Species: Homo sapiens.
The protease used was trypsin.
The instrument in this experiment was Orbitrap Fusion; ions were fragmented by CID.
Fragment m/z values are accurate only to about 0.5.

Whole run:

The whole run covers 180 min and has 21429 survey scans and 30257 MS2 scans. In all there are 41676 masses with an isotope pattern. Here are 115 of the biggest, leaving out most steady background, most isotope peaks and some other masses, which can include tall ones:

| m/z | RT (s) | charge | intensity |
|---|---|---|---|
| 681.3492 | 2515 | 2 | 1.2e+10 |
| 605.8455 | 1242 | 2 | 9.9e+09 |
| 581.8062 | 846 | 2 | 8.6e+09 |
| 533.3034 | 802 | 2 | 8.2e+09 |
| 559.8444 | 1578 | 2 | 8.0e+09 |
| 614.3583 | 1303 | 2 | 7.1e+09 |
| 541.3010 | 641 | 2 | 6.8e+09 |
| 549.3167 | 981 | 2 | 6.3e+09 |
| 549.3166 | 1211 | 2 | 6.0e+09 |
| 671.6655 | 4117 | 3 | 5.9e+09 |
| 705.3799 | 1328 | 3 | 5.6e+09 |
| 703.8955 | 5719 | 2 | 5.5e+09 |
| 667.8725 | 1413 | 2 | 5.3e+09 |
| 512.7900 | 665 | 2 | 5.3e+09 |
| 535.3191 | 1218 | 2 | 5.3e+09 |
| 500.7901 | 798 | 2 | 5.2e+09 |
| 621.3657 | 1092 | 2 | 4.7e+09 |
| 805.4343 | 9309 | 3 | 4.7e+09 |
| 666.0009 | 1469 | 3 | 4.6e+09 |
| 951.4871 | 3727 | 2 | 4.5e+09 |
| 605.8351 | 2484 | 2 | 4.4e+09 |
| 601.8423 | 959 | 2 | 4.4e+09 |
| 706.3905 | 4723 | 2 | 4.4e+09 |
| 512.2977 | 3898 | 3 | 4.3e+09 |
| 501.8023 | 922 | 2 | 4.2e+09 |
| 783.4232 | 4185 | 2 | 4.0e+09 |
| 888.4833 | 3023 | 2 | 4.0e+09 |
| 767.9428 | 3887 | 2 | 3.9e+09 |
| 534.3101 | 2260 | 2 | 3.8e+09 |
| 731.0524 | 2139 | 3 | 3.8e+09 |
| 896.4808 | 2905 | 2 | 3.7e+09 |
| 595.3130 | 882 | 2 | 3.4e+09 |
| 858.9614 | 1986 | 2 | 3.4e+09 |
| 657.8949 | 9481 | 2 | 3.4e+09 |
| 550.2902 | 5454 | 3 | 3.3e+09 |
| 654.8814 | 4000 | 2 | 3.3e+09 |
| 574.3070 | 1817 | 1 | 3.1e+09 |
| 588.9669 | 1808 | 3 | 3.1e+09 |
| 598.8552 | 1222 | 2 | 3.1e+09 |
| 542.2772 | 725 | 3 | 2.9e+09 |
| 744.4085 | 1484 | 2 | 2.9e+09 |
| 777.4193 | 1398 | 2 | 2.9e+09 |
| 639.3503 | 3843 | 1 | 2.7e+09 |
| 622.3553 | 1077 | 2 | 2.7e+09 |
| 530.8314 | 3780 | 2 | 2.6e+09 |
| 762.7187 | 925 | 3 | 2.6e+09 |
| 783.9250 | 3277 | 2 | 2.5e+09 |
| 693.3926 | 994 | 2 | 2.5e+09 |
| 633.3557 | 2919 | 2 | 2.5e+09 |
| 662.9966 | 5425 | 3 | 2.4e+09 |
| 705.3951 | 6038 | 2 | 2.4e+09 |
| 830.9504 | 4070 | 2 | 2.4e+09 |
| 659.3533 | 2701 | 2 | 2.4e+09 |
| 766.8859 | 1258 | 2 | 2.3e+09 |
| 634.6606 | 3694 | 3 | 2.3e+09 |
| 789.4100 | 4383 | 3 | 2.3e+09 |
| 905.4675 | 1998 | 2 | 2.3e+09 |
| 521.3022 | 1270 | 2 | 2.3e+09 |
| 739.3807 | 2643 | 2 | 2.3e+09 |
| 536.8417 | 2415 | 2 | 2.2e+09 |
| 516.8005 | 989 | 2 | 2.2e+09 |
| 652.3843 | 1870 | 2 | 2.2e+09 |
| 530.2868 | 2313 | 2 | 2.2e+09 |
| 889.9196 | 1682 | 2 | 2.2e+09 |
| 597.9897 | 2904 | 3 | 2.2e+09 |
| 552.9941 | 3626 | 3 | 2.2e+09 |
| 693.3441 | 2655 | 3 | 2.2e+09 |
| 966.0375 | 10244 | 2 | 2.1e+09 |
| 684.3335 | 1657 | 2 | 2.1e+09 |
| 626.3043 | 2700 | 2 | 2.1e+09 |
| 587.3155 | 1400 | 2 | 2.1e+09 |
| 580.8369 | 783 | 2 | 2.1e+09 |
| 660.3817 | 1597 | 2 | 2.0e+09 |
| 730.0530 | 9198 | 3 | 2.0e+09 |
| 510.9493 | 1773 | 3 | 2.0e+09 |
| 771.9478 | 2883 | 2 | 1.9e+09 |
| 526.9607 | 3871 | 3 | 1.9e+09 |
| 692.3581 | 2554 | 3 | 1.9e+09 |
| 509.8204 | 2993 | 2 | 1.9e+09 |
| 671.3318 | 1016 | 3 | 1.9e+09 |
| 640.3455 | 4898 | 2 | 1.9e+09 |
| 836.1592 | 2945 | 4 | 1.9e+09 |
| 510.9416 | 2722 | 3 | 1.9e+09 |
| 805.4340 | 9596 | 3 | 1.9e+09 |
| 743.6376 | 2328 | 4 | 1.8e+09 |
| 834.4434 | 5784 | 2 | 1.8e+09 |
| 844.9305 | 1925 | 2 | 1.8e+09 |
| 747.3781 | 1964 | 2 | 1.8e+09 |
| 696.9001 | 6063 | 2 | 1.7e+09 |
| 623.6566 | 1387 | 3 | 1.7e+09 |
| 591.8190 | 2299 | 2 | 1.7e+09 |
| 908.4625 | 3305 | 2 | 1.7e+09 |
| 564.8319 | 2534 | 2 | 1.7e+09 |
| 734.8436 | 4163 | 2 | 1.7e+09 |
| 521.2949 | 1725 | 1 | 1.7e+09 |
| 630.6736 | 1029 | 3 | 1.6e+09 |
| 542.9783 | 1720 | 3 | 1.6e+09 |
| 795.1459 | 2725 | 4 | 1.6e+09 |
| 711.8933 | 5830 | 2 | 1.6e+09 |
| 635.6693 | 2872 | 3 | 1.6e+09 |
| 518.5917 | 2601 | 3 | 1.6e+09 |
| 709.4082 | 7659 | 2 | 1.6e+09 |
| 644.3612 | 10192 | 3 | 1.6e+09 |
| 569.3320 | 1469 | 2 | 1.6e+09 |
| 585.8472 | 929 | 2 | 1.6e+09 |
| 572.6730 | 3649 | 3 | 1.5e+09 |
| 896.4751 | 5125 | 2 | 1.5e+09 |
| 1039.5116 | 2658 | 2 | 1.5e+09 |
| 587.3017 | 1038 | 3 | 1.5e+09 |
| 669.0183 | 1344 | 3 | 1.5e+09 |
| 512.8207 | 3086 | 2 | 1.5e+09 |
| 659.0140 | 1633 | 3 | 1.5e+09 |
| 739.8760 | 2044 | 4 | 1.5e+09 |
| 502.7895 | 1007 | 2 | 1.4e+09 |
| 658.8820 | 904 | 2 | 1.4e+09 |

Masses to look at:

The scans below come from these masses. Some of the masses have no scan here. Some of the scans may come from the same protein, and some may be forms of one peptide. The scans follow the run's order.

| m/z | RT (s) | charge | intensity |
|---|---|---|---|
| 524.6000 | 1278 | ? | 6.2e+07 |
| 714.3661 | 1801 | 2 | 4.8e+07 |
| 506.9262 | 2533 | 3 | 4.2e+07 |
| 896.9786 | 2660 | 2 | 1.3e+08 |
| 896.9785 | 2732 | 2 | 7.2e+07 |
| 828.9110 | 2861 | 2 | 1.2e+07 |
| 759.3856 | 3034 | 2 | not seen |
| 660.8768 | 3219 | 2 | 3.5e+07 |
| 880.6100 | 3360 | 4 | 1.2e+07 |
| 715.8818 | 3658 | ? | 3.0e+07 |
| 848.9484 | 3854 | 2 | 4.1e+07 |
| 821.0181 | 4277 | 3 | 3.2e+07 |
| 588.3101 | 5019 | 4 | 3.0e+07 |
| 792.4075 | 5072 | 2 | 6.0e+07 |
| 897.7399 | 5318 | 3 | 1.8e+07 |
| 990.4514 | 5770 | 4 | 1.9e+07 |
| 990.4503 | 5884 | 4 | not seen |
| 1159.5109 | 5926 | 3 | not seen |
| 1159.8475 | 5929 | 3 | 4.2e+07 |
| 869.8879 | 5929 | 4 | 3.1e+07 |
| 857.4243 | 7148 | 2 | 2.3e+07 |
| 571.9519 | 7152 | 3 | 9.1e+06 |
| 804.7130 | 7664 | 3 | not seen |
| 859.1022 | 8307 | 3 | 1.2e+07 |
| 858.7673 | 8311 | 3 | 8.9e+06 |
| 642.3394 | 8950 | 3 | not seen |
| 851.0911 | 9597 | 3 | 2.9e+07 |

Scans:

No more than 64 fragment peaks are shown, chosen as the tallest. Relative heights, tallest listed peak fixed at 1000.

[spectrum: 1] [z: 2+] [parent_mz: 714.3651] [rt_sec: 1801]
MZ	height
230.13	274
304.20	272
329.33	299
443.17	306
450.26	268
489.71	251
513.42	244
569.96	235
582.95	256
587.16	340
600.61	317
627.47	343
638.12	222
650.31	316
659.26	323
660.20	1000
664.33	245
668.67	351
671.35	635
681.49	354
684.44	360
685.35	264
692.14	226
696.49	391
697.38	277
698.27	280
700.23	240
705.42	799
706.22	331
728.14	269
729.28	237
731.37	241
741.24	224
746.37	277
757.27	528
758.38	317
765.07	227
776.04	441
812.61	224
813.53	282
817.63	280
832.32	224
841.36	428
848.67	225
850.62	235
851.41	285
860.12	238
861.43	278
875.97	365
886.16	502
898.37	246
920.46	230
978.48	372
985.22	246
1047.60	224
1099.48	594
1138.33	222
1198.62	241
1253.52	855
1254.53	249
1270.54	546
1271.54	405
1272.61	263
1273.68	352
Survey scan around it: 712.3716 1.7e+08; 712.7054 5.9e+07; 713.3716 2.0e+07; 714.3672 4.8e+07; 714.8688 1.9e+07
Proposed peptides:
- [TMT6plex]-VNVEGIHC[Carbamidomethyl]DR 99%
Fragment annotation:
b2	443.17
y3	450.26
b7^2	489.71
y4	587.16
b9^2	627.47
b4	671.35
y5	700.23
precursor-18^2	705.42
y6	757.27
y6 isotope	758.38
b6	841.36
y7	886.16
b7	978.48
y9	1099.48
b9	1253.52
b9 isotope	1254.53

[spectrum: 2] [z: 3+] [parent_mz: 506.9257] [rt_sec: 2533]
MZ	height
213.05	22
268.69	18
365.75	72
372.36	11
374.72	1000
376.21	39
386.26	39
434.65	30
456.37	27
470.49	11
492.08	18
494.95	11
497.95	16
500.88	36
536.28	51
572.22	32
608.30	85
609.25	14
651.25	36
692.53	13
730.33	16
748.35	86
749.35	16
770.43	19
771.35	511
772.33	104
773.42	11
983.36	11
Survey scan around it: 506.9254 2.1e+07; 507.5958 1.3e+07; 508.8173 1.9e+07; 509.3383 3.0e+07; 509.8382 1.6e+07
Proposed peptides:
- [TMT6plex]-GYTGYPDC[Carbamidomethyl]K[TMT6plex] 99%
Fragment annotation:
y4-18^2	365.75
y4^2	374.72
y1	376.21
b5^2	386.26
b6^2	434.65
y5^2	456.37
precursor-18^3	500.88
y2	536.28
b8^2	572.22
b4	608.30
b4 isotope	609.25
y3	651.25
y4	748.35
y4 isotope	749.35
b5	771.35
b5 isotope	772.33

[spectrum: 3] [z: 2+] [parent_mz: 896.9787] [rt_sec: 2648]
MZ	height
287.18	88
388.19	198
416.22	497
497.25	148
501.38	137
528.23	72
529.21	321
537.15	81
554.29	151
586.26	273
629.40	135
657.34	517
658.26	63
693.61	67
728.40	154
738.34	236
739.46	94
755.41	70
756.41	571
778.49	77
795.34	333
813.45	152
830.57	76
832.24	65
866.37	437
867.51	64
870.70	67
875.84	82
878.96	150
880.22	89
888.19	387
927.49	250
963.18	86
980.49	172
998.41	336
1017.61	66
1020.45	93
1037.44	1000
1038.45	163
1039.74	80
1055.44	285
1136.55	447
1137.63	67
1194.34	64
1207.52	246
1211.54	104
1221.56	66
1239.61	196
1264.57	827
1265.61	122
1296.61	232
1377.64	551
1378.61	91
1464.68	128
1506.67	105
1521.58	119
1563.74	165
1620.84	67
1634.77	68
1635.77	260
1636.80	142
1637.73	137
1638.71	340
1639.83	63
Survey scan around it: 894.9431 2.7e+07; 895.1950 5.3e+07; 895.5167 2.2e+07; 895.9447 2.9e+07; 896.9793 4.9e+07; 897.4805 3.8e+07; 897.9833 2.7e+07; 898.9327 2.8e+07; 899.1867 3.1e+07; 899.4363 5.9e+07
Proposed peptides:
- [TMT6plex]-GEIGAVGNAGP[Oxidation]AGPAGPR 75%
Fragment annotation:
b1	287.18
a2	388.19
b2	416.22
y5	497.25
a3	501.38
b3	529.21
y6-17	537.15
y6	554.29
b4	586.26
a5	629.40
b5	657.34
b5 isotope	658.26
a6	728.40
y8 or b6-18	738.34
b6	756.41
y9	795.34
b7	813.45
y10	866.37
y10 isotope	867.51
precursor-18^2	888.19
b8	927.49
y11 or b9-18	980.49
b9	998.41
y12-17	1020.45
y12	1037.44
b10	1055.44
y13	1136.55
y13 isotope	1137.63
y14	1207.52
b12-18	1221.56
b12	1239.61
y15	1264.57
y15 isotope	1265.61
b13	1296.61
y16	1377.64
y16 isotope	1378.61
b15	1464.68
y17	1506.67
b16	1521.58

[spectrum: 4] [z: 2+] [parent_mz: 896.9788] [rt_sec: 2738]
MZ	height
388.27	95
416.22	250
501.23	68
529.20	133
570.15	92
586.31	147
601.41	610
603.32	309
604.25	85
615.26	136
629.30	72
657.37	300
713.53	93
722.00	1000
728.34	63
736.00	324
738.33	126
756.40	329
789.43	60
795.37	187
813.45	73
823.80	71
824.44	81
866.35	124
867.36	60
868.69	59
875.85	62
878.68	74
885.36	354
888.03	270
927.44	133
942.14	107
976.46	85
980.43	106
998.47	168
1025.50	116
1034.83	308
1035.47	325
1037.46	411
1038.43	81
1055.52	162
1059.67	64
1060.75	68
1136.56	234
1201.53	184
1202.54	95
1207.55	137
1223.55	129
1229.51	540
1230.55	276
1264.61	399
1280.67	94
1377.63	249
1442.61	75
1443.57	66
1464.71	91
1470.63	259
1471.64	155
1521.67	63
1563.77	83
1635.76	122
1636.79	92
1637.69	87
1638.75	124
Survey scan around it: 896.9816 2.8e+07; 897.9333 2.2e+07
Proposed peptides:
- [TMT6plex]-GEIGAVGNAGPAGP[Oxidation]AGPR 75%
Fragment annotation:
a2	388.27
b2	416.22
a3	501.23
b3	529.20
y6	570.15
b4	586.31
a5	629.30
b5	657.37
a6	728.34
y8	738.33
b6	756.40
y9 or b7-18	795.37
b7	813.45
y10	866.35
y10 isotope	867.36
precursor-18^2	888.03
b8	927.44
y11	980.43
b9	998.47
y12	1037.46
y12 isotope	1038.43
b10	1055.52
y13	1136.56
y14	1207.55
b12	1223.55
y15	1264.61
b13	1280.67
y16	1377.63
b15	1464.71
b16	1521.67

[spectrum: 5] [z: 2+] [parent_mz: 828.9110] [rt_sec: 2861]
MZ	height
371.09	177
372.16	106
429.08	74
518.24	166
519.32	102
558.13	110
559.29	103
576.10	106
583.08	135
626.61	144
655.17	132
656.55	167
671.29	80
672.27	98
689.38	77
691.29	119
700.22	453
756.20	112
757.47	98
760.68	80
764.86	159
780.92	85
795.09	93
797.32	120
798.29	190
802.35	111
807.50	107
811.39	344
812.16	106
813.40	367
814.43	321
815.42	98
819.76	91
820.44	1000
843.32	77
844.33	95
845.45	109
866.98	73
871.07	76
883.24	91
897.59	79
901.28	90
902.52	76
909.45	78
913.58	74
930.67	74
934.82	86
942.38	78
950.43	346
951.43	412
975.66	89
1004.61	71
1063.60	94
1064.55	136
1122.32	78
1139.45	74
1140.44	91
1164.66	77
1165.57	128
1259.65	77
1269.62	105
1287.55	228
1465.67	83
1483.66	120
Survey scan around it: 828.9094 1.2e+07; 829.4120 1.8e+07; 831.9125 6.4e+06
Proposed peptides:
- EESFTIHGTHFPVR 99%
Fragment annotation:
y3	371.09
y4	518.24
b5-18	576.10
y5	655.17
y11^2	656.55
b6-18	689.38
y12^2	700.22
y6	756.20
y7	813.40
precursor-18^2	819.76
b7	844.33
b8-18	883.24
b8	901.28
y8	950.43
y9	1063.60
b10	1139.45
y10	1164.66

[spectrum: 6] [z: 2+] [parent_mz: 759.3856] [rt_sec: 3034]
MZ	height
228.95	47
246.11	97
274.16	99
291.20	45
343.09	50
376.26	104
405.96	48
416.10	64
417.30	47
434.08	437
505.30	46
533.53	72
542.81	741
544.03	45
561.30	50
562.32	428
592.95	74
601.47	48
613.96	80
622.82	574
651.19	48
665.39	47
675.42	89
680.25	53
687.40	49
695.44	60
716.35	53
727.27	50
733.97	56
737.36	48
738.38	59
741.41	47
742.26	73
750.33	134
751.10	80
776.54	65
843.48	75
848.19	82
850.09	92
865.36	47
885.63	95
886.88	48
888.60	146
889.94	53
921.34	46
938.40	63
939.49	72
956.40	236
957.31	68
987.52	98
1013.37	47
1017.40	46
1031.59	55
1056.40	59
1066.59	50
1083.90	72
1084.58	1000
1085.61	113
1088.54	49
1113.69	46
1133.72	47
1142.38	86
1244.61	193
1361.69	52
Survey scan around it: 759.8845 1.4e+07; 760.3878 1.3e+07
Proposed peptides:
- C[Carbamidomethyl]IC[Carbamidomethyl]PPNTIGEK[TMT6plex] 99%
Fragment annotation:
a2	246.11
b2	274.16
y1	376.26
b3-18	416.10
b3	434.08
y2	505.30
y8^2	542.81
y3	562.32
y9^2	622.82
y4	675.42
b6	742.26
precursor-18^2	750.33
y5	776.54
b8-18	938.40
b8-17	939.49
b8	956.40
b8 isotope	957.31
y7	987.52
b9	1013.37
y8-18	1066.59
y8	1084.58
y8 isotope	1085.61
b10	1142.38
y9	1244.61

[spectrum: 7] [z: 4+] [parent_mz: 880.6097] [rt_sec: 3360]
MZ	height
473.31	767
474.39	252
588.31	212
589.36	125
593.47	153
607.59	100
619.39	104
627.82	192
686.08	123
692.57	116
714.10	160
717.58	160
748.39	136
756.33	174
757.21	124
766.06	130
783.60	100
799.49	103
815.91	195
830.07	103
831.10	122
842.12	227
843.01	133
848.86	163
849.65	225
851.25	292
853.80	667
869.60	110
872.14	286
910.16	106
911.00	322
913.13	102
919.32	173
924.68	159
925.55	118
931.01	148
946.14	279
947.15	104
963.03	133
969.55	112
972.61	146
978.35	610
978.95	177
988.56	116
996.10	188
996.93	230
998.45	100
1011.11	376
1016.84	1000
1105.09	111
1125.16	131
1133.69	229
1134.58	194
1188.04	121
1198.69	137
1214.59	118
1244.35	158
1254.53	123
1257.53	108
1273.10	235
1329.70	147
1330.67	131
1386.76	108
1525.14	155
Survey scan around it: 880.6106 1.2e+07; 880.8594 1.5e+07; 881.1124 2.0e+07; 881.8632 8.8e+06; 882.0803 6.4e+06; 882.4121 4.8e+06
Proposed peptides:
- C[Carbamidomethyl]AHGYFNFQEGGC[Carbamidomethyl]TAC[Carbamidomethyl]EC[Carbamidomethyl]SHLGNNC[Carbamidomethyl]DPK[TMT6plex] 99%
Fragment annotation:
y2	473.31
y2 isotope	474.39
y3	588.31
b10^2	627.82
y10^2	686.08
y4	748.39
y11^2	766.06
b22^3	848.86
b15^2	851.25
b16^2	931.01
y14^2	946.14
b25^3	978.35
b26^3	1016.84
y17^2	1105.09
y18^2	1133.69
b21^2	1244.35
b10	1254.53
b23^2	1329.70
b24^2	1386.76

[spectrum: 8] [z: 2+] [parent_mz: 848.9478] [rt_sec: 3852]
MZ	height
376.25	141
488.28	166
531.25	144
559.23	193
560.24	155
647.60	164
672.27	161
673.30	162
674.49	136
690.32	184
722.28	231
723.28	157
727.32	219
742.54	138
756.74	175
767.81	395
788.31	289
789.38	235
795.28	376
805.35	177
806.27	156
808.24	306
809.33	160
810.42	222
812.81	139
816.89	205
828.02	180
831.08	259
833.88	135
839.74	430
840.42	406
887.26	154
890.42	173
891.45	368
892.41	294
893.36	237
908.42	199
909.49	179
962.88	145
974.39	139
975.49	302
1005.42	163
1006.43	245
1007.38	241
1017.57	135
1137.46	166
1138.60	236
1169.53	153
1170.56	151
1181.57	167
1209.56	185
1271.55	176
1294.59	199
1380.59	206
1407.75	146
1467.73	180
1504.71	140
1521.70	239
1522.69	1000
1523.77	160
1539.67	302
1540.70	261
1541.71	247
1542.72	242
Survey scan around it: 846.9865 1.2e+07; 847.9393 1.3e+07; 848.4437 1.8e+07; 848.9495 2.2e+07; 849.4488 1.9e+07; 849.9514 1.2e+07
Proposed peptides:
- TGSSDPYVTVQVSK[TMT6plex] 25%
Fragment annotation:
y1	376.25
y4 or b7-18	690.32
precursor-18^2	839.74
y6 or b9-18	890.42
b9	908.42
y12-17	1521.70

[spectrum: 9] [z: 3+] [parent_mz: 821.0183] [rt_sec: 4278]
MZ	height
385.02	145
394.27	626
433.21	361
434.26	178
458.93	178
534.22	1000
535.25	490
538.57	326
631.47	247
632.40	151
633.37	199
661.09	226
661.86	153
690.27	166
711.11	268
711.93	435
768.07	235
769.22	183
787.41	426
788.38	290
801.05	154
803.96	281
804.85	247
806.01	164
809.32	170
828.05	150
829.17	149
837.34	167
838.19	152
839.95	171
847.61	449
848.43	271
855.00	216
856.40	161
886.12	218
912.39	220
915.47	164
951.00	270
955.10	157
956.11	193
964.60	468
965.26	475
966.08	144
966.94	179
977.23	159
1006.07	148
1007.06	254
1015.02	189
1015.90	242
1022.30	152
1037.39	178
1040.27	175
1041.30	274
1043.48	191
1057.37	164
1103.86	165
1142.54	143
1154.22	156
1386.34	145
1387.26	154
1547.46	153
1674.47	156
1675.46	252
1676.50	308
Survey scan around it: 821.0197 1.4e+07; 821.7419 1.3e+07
Proposed peptides:
- SFDC[Carbamidomethyl]EESGQC[Carbamidomethyl]WC[Carbamidomethyl]QPGVTGK[TMT6plex] 99%
Fragment annotation:
y6^2	394.27
y2	433.21
y3	534.22
y8^2	538.57
y9^2	631.47
y4	633.37
y5	690.27
y10^2	711.11
b6	768.07
y6	787.41
y12^2	803.96
y13^2	847.61
b14^2	886.12
b8 or y14^2	912.39
y7	915.47
b16^2	964.60
b17-18^2	1006.07
b17^2	1015.02
b9-18	1022.30
b9	1040.27
b18^2	1043.48
b11	1386.34
b11 isotope	1387.26
b13	1674.47

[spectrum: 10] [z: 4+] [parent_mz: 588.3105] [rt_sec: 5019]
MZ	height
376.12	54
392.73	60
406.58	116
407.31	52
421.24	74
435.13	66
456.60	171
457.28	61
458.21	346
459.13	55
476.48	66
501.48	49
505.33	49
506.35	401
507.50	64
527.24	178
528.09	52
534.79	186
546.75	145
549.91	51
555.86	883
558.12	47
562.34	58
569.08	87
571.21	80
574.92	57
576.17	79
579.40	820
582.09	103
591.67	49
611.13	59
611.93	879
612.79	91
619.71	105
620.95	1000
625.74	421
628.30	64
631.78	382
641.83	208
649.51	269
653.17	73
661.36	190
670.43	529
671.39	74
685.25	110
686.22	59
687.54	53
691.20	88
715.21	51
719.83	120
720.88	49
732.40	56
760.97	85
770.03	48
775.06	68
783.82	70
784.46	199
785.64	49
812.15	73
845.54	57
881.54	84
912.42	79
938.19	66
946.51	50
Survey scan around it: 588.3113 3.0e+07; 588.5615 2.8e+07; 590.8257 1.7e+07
Proposed peptides:
- [TMT6plex]-GEP[Oxidation]GVVGAVGTAGPSGPSGLPGER 70%
Fragment annotation:
y4	458.21
y4 isotope	459.13
y11^2	527.24
y12-18^2	546.75
y12^2	555.86
y5	571.21
b12-18^2	611.93
b12^2	620.95
y6	628.30
y14^2	641.83
b13^2	649.51
y15-18^2	661.36
y15^2	670.43
b5	685.25
b5 isotope	686.22
y7	715.21
y16^2	719.83
b16-18^2	760.97
b6	784.46
b6 isotope	785.64
b19-18^2	881.54
b8	912.42

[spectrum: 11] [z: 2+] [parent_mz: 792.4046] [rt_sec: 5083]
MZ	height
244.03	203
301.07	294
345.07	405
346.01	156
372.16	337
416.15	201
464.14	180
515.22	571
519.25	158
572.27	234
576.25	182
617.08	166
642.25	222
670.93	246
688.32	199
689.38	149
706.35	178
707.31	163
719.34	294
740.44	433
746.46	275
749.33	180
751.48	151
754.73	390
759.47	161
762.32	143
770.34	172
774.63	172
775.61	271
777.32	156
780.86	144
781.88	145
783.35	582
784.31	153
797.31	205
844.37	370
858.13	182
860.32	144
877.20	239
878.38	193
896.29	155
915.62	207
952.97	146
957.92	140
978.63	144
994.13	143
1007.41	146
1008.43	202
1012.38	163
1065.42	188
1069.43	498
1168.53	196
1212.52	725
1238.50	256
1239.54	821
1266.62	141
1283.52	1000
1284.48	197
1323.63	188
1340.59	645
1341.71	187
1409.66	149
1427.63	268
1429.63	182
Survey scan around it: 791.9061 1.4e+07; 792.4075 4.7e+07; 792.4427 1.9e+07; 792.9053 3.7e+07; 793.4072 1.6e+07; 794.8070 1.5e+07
Proposed peptides:
- [TMT6plex]-GEVGPAGPNGFAGPAG 99%
Fragment annotation:
y3	244.03
y4	301.07
y5	372.16
b2	416.15
b3	515.22
y6	519.25
b4	572.27
y7	576.25
b6	740.44
precursor-18^2	783.35
b7	797.31
y10	844.37
b9	1008.43
y12	1012.38
b10	1065.42
y13	1069.43
y14	1168.53
b11	1212.52
b12-17	1266.62
b12	1283.52
b12 isotope	1284.48
b13-17	1323.63
b13	1340.59
b13 isotope	1341.71
a14	1409.66

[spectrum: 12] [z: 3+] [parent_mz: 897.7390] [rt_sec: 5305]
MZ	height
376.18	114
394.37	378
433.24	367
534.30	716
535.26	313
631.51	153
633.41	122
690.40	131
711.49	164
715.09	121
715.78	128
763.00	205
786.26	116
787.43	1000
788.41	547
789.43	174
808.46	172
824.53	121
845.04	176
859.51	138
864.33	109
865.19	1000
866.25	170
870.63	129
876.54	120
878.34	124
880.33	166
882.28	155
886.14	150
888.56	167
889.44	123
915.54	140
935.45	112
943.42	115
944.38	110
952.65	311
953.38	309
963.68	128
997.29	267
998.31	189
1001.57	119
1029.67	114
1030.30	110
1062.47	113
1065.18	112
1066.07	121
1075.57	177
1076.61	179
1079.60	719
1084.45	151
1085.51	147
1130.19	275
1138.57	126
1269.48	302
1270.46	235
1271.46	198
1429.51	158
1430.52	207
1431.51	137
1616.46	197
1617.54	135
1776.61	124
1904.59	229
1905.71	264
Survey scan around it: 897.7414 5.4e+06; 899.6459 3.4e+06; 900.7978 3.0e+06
Against scan 9, the neutral mass is about 230.16 Da heavier. The peaks in common include scan 9's y3, y4, y5, y6, y6^2, y7, y9^2 and y10^2. Shifted by that mass, divided by the ion's charge: scan 9's b11 to 1616.46, b13 to 1904.59, b14^2 to 1001.57, b16^2 to 1079.60, b17^2 to 1130.19.
Proposed peptides:
- [TMT6plex]-SFDC[Carbamidomethyl]EESGQ[Deamidated]C[Carbamidomethyl]WC[Carbamidomethyl]QPGVTGK[TMT6plex] 80%
Fragment annotation:
y1	376.18
y6^2	394.37
y2	433.24
y3	534.30
y3 isotope	535.26
y9^2	631.51
y4	633.41
y5	690.40
y10^2	711.49
b10^2	715.78
y6	787.43
y6 isotope	788.41
y7	915.54
b13^2	952.65
b6	997.29
b6 isotope	998.31
b14^2	1001.57
b15^2	1030.30
y8	1075.57
b16^2	1079.60
b7	1084.45
b17^2	1130.19
b10	1430.52
b10 isotope	1431.51
b11	1616.46
b11 isotope	1617.54
b12	1776.61
b13	1904.59
b13 isotope	1905.71

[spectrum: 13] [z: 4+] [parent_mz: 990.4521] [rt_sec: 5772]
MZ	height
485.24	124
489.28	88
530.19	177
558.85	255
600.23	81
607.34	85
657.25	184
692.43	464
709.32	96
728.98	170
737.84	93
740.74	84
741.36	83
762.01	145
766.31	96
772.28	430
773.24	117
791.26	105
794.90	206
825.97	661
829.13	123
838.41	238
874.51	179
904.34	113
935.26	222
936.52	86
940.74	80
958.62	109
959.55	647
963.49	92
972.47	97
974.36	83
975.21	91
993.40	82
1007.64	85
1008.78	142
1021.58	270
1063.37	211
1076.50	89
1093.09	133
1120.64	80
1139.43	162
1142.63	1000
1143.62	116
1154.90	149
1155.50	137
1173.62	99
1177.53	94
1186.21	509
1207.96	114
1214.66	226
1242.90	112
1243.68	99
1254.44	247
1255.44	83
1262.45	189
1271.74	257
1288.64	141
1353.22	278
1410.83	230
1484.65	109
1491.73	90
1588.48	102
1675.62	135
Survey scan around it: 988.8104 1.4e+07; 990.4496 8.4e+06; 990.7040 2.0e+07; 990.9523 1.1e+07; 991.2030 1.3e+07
Proposed peptides:
- [TMT6plex]-GPQGHQGPAGPP[Oxidation]GPP[Oxidation]GPP[Oxidation]GPP[Oxidation]GVSGGGYDFGYDGDFYR 65%
Fragment annotation:
y3	485.24
b9^2	530.19
b10^2	558.85
y4	600.23
b11^2	607.34
y5	657.25
b13^2	692.43
y11^2	709.32
y12^2	737.84
b14^2	740.74
y13^2	766.31
y6	772.28
y6 isotope	773.24
y14^2	794.90
b16^2	825.97
y15^2	838.41
b17^2	874.51
y7	935.26
b19^2	959.55
y8-18	974.36
y19^2	1021.58
b22^2	1093.09
y9	1139.43
b23^2	1142.63
y22^2	1154.90
b24^2	1186.21
b25^2	1214.66
y10	1254.44
y10 isotope	1255.44
b27^2	1271.74
y25^2	1288.64
b28^2	1353.22
b29^2	1410.83
b30^2	1484.65
y14	1588.48
y15	1675.62

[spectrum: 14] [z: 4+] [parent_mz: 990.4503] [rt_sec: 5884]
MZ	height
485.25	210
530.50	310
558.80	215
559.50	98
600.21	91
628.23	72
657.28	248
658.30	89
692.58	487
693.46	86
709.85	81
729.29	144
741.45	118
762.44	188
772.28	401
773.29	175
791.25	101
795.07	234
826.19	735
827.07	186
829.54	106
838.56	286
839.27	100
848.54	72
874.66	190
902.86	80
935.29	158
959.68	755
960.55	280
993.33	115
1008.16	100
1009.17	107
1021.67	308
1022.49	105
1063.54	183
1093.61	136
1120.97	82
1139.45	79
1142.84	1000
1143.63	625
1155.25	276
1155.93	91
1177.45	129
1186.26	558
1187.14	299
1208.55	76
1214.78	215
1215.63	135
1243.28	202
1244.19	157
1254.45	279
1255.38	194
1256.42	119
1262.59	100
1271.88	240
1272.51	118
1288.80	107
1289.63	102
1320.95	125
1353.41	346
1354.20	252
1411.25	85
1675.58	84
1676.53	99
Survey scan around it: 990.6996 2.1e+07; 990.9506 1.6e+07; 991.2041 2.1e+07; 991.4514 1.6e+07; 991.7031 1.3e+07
Proposed peptides:
- [TMT6plex]-GPQGHQGPAGPP[Oxidation]GPP[Oxidation]GPP[Oxidation]GPP[Oxidation]GVSGGGYDFGYDGDFYR 65%
Fragment annotation:
y3	485.25
b9^2	530.50
b10^2	558.80
y4	600.21
y10^2	628.23
y5	657.28
y5 isotope	658.30
b13^2	692.58
y6	772.28
y6 isotope	773.29
y14^2	795.07
b16^2	826.19
y15^2	838.56
b17^2	874.66
y7	935.29
b19^2	959.68
b20^2	1008.16
y19^2	1021.67
y9	1139.45
b23^2	1142.84
y22^2	1155.25
b24^2	1186.26
b25^2	1214.78
b26^2	1243.28
y10	1254.45
y10 isotope	1255.38
b27-18^2	1262.59
b27^2	1271.88
y25^2	1288.80
b28^2	1353.41
y15	1675.58
y15 isotope	1676.53

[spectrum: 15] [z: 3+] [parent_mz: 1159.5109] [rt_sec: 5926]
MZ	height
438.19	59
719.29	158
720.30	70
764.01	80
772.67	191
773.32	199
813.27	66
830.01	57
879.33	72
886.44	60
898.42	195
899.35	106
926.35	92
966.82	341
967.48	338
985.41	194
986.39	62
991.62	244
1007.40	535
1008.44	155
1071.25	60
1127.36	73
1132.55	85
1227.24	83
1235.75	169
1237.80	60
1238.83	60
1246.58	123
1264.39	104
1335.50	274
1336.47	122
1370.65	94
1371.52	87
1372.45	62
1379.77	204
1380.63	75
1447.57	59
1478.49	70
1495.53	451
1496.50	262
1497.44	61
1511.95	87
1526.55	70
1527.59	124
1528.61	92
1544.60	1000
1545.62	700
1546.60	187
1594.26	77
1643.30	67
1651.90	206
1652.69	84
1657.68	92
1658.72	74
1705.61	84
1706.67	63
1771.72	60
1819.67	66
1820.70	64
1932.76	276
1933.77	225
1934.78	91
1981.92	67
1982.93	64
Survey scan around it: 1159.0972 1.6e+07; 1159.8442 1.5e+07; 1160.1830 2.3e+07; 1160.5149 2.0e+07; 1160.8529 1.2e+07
Proposed peptides:
- [TMT6plex]-GTSEDC[Carbamidomethyl]QPC[Carbamidomethyl]AC[Carbamidomethyl]PLNIPSNNFSPTC[Carbamidomethyl]HLDR 99%
Fragment annotation:
b5	719.29
b5 isotope	720.30
y13^2	773.32
b6	879.33
y15^2	886.44
y7	898.42
y7 isotope	899.35
b15^2	966.82
y8	985.41
y8 isotope	986.39
y17^2	991.62
b7	1007.40
b7 isotope	1008.44
y9	1132.55
y21^2	1235.75
y10 or b20^2	1246.58
b9	1264.39
b10	1335.50
b10 isotope	1336.47
y23-18^2	1370.65
y23^2	1379.77
y12	1447.57
b11-17	1478.49
b11	1495.53
b11 isotope	1496.50
y13-18	1526.55
y13-17	1527.59
y13-17 isotope	1528.61
y13	1544.60
y13 isotope	1545.62
b26^2	1594.26
b27^2	1651.90
y14	1657.68
y14 isotope	1658.72
b13	1705.61
b13 isotope	1706.67
y15	1771.72
b14	1819.67
b14 isotope	1820.70
b15	1932.76
b15 isotope	1933.77
y17	1981.92
y17 isotope	1982.93

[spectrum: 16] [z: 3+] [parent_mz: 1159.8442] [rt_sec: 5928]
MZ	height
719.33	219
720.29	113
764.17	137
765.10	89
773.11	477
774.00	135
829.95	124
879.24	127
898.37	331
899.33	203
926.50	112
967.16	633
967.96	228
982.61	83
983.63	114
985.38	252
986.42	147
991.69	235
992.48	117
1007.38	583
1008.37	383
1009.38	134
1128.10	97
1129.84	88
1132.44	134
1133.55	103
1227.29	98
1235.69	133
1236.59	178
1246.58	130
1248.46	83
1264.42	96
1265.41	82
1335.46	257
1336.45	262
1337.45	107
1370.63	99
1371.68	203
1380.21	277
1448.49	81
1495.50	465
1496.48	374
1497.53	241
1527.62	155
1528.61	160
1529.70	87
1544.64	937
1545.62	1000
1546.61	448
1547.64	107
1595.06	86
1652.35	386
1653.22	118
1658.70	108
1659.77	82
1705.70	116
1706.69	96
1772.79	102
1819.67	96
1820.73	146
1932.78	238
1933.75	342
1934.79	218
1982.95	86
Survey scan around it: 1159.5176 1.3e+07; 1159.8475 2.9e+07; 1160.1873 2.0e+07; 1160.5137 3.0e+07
Compared with scan 15, this peptide measures about 1.00 Da heavier. Recurring here: that scan's b14, b15, b15^2, b27^2, y7, y8, y9 and y23^2.
Proposed peptides:
- [TMT6plex]-GTSEDC[Carbamidomethyl]QPC[Carbamidomethyl]AC[Carbamidomethyl]PLNIPSN[Deamidated]NFSPTC[Carbamidomethyl]HLDR 75%
- [TMT6plex]-GTSEDC[Carbamidomethyl]QPC[Carbamidomethyl]AC[Carbamidomethyl]PLNIPSNN[Deamidated]FSPTC[Carbamidomethyl]HLDR 15%
Fragment annotation, assuming the first:
b5	719.33
b5 isotope	720.29
y14^2	829.95
b6	879.24
y7	898.37
y7 isotope	899.33
b15^2	967.16
y8	985.38
y8 isotope	986.42
b7	1007.38
b7 isotope	1008.37
y9	1132.44
y9 isotope	1133.55
y10	1246.58
b9	1264.42
b9 isotope	1265.41
b10	1335.46
b10 isotope	1336.45
y23^2	1380.21
y12	1448.49
b11	1495.50
b11 isotope	1496.48
y13-18	1527.62
y13-17	1528.61
y13-17 isotope	1529.70
y13	1545.62
y13 isotope	1546.61
b26^2	1595.06
b27^2	1652.35
y14	1658.70
y14 isotope	1659.77
b13	1705.70
b13 isotope	1706.69
y15	1772.79
b14	1819.67
b15	1932.78
b15 isotope	1933.75
y17	1982.95

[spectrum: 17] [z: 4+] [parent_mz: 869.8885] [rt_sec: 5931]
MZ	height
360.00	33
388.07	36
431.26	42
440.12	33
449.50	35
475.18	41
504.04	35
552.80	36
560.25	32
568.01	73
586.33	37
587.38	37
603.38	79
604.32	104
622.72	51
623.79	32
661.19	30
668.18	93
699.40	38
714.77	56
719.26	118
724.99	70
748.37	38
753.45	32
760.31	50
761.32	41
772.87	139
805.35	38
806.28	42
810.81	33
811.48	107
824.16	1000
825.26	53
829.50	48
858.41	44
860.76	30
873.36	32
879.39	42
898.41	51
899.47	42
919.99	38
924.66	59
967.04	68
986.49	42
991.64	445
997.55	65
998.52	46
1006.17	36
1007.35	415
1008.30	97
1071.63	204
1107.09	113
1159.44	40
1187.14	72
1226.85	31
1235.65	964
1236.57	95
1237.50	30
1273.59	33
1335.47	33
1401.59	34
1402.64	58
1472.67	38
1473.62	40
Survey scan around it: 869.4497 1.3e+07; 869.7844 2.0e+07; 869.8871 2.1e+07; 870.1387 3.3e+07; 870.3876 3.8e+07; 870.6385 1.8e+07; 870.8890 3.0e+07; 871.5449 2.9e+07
Same neutral mass as scan 15, at another charge and at about the same time. Recurring here: that scan's b6, b7, b10, b15^2, y7, y13^2, y17^2 and y21^2.
Proposed peptides:
- [TMT6plex]-GTSEDC[Carbamidomethyl]QPC[Carbamidomethyl]AC[Carbamidomethyl]PLNIPSNNFSPTC[Carbamidomethyl]HLDR 99%
Fragment annotation:
b2	388.07
b3	475.18
b4-18	586.33
b4	604.32
b10^2	668.18
b5	719.26
y13^2	772.87
y21^3	824.16
y14^2	829.50
b6	879.39
y7	898.41
b15^2	967.04
y17^2	991.64
b7	1007.35
b7 isotope	1008.30
y18^2	1071.63
y19^2 or b18-18^2	1107.09
y20^2	1187.14
y21^2	1235.65
b10	1335.47

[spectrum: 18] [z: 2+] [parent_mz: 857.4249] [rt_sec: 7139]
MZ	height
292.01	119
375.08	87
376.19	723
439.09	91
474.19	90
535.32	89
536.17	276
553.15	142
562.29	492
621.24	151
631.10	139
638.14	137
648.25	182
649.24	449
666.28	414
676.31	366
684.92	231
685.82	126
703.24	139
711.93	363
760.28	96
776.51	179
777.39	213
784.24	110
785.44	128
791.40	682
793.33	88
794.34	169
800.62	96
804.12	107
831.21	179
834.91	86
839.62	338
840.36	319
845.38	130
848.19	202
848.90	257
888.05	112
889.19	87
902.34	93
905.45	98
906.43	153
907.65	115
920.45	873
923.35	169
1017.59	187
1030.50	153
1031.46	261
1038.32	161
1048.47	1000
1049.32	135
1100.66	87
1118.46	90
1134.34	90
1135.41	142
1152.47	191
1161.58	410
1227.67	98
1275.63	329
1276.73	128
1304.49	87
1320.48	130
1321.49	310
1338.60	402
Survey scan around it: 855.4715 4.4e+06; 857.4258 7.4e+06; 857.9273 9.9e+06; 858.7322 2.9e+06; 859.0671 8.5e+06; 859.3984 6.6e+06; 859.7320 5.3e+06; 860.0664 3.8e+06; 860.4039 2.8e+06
Proposed peptides:
- SGFFNLQEDNWK[TMT6plex] 99%
Fragment annotation:
b3	292.01
y1	376.19
b4	439.09
b5-17	536.17
b5	553.15
y2	562.29
b6-18	648.25
b6-17	649.24
b6	666.28
y3	676.31
y9^2	711.93
b7-17	777.39
y10^2	785.44
y4	791.40
b7	794.34
b8-18	905.45
b8-17	906.43
y5	920.45
b8	923.35
y6-18	1030.50
y6-17	1031.46
b9	1038.32
y6	1048.47
y6 isotope	1049.32
b10-17	1135.41
b10	1152.47
y7	1161.58
y8	1275.63
y8 isotope	1276.73
b11-18	1320.48
b11-17	1321.49
b11	1338.60

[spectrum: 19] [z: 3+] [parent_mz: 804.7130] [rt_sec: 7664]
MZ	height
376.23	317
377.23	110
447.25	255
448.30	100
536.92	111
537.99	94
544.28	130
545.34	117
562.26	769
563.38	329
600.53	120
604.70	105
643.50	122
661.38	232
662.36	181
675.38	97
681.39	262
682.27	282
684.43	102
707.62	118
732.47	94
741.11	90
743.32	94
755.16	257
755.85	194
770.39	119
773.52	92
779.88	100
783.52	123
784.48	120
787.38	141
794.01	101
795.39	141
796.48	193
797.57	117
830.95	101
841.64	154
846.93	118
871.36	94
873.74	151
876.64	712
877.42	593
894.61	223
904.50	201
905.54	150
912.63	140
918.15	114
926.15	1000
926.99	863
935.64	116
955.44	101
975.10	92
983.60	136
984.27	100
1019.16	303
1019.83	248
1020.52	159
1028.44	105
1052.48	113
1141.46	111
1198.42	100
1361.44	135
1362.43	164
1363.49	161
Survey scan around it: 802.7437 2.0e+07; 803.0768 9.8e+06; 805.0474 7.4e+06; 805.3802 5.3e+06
Proposed peptides:
- [TMT6plex]-YC[Carbamidomethyl]ELC[Carbamidomethyl]ADGYFGDAVDAK[TMT6plex] 99%
Fragment annotation:
y1	376.23
y1 isotope	377.23
y2	447.25
y2 isotope	448.30
y3-18	544.28
y3	562.26
y3 isotope	563.38
y4	661.38
b9^2	681.39
b3	682.27
y5	732.47
b11^2	783.52
b4	795.39
b13^2	876.64
y7	904.50
y7 isotope	905.54
b14^2	926.15
b5	955.44
b15^2	983.60
b16^2	1019.16
b7	1141.46
b8	1198.42
b9	1361.44

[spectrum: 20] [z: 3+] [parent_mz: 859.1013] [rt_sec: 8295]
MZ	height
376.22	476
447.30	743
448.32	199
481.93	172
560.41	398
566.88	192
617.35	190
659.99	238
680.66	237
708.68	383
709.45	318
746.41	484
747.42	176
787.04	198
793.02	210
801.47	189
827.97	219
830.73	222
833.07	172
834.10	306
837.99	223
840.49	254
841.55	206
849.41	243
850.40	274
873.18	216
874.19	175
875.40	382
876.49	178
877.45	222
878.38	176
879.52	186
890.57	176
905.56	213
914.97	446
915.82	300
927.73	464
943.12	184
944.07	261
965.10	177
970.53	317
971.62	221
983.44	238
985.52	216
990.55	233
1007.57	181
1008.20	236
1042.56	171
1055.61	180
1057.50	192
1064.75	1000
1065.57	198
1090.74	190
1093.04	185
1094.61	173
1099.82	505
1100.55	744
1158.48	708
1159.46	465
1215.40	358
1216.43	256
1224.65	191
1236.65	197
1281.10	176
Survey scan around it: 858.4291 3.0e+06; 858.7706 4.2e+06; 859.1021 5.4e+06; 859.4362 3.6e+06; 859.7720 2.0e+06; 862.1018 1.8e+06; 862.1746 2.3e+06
Proposed peptides:
- [TMT6plex]-EATNDDPWGPSGQLMGEIAK[TMT6plex] selected as M+1 90%
Fragment annotation:
y1	376.22
y2	447.30
y2 isotope	448.32
y3	560.41
a4	617.35
y11^2	680.66
y12^2	708.68
y5	746.41
y5 isotope	747.42
b13^2 or y13-18^2	793.02
b14-18^2	840.49
b14^2	849.41
y14^2	850.40
b6	875.40
b6 isotope	876.49
y6	877.45
b15^2	914.97
y7	990.55
b17^2	1008.20
b18-18^2	1055.61
b18^2	1064.75
b19^2	1099.82
b8	1158.48
b8 isotope	1159.46
b9	1215.40
b9 isotope	1216.43

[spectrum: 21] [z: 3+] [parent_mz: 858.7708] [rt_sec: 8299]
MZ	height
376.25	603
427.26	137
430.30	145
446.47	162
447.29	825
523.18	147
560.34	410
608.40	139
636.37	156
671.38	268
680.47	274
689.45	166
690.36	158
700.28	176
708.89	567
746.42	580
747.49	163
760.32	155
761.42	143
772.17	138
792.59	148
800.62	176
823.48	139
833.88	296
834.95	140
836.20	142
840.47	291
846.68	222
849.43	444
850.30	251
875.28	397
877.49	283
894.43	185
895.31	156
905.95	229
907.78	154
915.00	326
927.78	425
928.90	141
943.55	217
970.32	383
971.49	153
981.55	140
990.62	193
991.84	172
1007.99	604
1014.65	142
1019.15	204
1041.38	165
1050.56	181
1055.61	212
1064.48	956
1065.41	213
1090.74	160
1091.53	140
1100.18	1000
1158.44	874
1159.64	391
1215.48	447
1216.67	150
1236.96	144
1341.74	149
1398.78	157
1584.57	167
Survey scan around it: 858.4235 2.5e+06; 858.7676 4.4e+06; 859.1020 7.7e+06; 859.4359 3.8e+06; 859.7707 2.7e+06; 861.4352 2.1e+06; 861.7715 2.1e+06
Proposed peptides:
- [TMT6plex]-EATNDDPWGPSGQLMGEIAK[TMT6plex] 99%
Fragment annotation:
y1	376.25
y2	447.29
y3	560.34
b9^2	608.40
y4-18 or y11-18^2	671.38
y11^2	680.47
y4	689.45
b11^2	700.28
y12^2	708.89
y5	746.42
y5 isotope	747.49
b5	760.32
b14-18^2	840.47
b14^2	849.43
b6	875.28
y6	877.49
b15-18^2	905.95
y15^2	907.78
b15^2	915.00
b16^2	943.55
y7	990.62
b17^2	1007.99
b18-18^2	1055.61
b18^2	1064.48
b19^2	1100.18
b8	1158.44
b8 isotope	1159.64
b9	1215.48
b9 isotope	1216.67
b13	1584.57

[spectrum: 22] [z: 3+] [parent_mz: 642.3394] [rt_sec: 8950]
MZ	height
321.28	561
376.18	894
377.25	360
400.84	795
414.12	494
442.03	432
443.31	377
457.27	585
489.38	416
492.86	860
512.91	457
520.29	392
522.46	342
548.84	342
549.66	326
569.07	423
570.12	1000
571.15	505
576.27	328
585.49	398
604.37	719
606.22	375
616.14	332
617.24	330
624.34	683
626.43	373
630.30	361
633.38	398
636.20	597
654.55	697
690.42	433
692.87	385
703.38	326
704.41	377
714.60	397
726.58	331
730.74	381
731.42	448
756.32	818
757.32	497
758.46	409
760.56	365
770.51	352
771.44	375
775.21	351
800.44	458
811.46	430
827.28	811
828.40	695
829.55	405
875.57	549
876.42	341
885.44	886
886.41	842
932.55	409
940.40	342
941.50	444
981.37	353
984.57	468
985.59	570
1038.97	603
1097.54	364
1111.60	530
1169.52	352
Proposed peptides:
- [TMT6plex]-INLAEDVLAWEHER selected as M+1 40%
- [TMT6plex]-INLAEDVLAWEHER[Deamidated] 15%
- [TMT6plex]-IN[Deamidated]LAEDVLAWEHER 10%
Fragment annotation, assuming the first:
b2	457.27
b7^2	492.86
y8^2	520.29
y4	570.12
y4 isotope	571.15
precursor-18^3	636.20
y5	756.32
y5 isotope	757.32
b5	770.51
y6	827.28
b13^2	875.57
b6	885.44
y7	940.40
b7	984.57
b8	1097.54

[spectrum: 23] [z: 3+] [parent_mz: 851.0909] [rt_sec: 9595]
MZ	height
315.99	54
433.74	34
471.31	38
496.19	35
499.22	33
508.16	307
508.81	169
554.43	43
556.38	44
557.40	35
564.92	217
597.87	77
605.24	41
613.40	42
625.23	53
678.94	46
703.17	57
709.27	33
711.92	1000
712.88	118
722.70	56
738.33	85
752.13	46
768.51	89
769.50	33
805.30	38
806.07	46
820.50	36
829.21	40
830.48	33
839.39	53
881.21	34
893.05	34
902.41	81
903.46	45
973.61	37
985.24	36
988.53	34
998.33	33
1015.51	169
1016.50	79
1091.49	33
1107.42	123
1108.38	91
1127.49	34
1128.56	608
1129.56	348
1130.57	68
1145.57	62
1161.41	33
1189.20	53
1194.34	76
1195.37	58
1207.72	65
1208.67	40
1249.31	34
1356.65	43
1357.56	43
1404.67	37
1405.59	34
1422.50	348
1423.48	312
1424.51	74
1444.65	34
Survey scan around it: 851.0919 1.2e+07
Proposed peptides:
- [TMT6plex]-LQTTDNLLPMSPEEFDEVSR selected as M+1 90%
Fragment annotation:
b2	471.31
b7^2	508.16
b8^2	564.92
y10^2	597.87
y5	605.24
b10^2	678.94
y12^2	711.92
y13^2	768.51
b6	902.41
b6 isotope	903.46
b15^2	973.61
b7	1015.51
b7 isotope	1016.50
y9	1107.42
y9 isotope	1108.38
b8	1128.56
b8 isotope	1129.56
b10	1356.65
b10 isotope	1357.56
y12	1422.50
y12 isotope	1423.48

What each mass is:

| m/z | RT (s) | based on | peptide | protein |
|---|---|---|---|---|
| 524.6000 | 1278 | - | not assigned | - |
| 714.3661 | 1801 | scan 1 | [TMT6plex]-VNVEGIHC[Carbamidomethyl]DR | LAMA2 |
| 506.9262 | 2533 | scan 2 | [TMT6plex]-GYTGYPDC[Carbamidomethyl]K[TMT6plex] | LAMA2 |
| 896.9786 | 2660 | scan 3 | [TMT6plex]-GEIGAVGNAGP[Oxidation]AGPAGPR (uncertain) | COL1A2, if the peptide is right |
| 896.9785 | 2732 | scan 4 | [TMT6plex]-GEIGAVGNAGPAGP[Oxidation]AGPR (uncertain) | COL1A2, if the peptide is right |
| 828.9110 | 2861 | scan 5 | EESFTIHGTHFPVR | LAMA2 |
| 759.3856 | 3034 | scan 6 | C[Carbamidomethyl]IC[Carbamidomethyl]PPNTIGEK[TMT6plex] | LAMA2 |
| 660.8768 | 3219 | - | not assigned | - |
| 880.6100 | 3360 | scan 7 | C[Carbamidomethyl]AHGYFNFQEGGC[Carbamidomethyl]TAC[Carbamidomethyl]EC[Carbamidomethyl]SHLGNNC[Carbamidomethyl]DPK[TMT6plex] | LAMA2 |
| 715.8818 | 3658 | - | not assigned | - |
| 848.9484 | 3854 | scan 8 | TGSSDPYVTVQVSK[TMT6plex] (only a guess) | UNC13B, if the peptide is right |
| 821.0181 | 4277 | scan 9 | SFDC[Carbamidomethyl]EESGQC[Carbamidomethyl]WC[Carbamidomethyl]QPGVTGK[TMT6plex] | LAMA2 |
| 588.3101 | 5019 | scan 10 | [TMT6plex]-GEP[Oxidation]GVVGAVGTAGPSGPSGLPGER (uncertain) | COL1A2, if the peptide is right |
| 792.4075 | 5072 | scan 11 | [TMT6plex]-GEVGPAGPNGFAGPAG | COL1A2 |
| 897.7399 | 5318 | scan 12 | [TMT6plex]-SFDC[Carbamidomethyl]EESGQ[Deamidated]C[Carbamidomethyl]WC[Carbamidomethyl]QPGVTGK[TMT6plex] (uncertain) | LAMA2, if the peptide is right |
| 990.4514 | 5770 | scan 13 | [TMT6plex]-GPQGHQGPAGPP[Oxidation]GPP[Oxidation]GPP[Oxidation]GPP[Oxidation]GVSGGGYDFGYDGDFYR (uncertain) | COL1A2, if the peptide is right |
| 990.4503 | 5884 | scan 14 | [TMT6plex]-GPQGHQGPAGPP[Oxidation]GPP[Oxidation]GPP[Oxidation]GPP[Oxidation]GVSGGGYDFGYDGDFYR (uncertain) | COL1A2, if the peptide is right |
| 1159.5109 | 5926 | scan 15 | [TMT6plex]-GTSEDC[Carbamidomethyl]QPC[Carbamidomethyl]AC[Carbamidomethyl]PLNIPSNNFSPTC[Carbamidomethyl]HLDR | LAMA2 |
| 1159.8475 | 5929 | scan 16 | [TMT6plex]-GTSEDC[Carbamidomethyl]QPC[Carbamidomethyl]AC[Carbamidomethyl]PLNIPSN[Deamidated]NFSPTC[Carbamidomethyl]HLDR (site uncertain) | LAMA2 |
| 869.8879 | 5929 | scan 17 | [TMT6plex]-GTSEDC[Carbamidomethyl]QPC[Carbamidomethyl]AC[Carbamidomethyl]PLNIPSNNFSPTC[Carbamidomethyl]HLDR | LAMA2 |
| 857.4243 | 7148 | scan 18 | SGFFNLQEDNWK[TMT6plex] | LAMA2 |
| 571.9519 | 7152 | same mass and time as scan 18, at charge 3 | SGFFNLQEDNWK[TMT6plex] | LAMA2 |
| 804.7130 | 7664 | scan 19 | [TMT6plex]-YC[Carbamidomethyl]ELC[Carbamidomethyl]ADGYFGDAVDAK[TMT6plex] | LAMA2 |
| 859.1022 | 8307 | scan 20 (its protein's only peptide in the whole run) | [TMT6plex]-EATNDDPWGPSGQLMGEIAK[TMT6plex] selected as M+1 | CLINT1 (rests on one peptide) |
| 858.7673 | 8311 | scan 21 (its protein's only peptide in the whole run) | [TMT6plex]-EATNDDPWGPSGQLMGEIAK[TMT6plex] | CLINT1 (rests on one peptide) |
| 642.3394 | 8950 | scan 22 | [TMT6plex]-INLAEDVLAWEHER selected as M+1 (only a guess) | NCLN, if the peptide is right |
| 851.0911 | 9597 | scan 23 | [TMT6plex]-LQTTDNLLPMSPEEFDEVSR selected as M+1 | STAT1 |

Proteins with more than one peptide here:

- Scans 1, 2, 5, 6, 7, 9, 15, 16, 17, 18 and 19: 9 peptides of Laminin subunit alpha-2 (LAMA2, P24043). These scans cover residues 459-467, 502-513, 657-670, 799-826, 897-913, 976-994, 999-1026, 1030-1040 and 1138-1147 of its 3122 residues. Scan 12 may belong here too.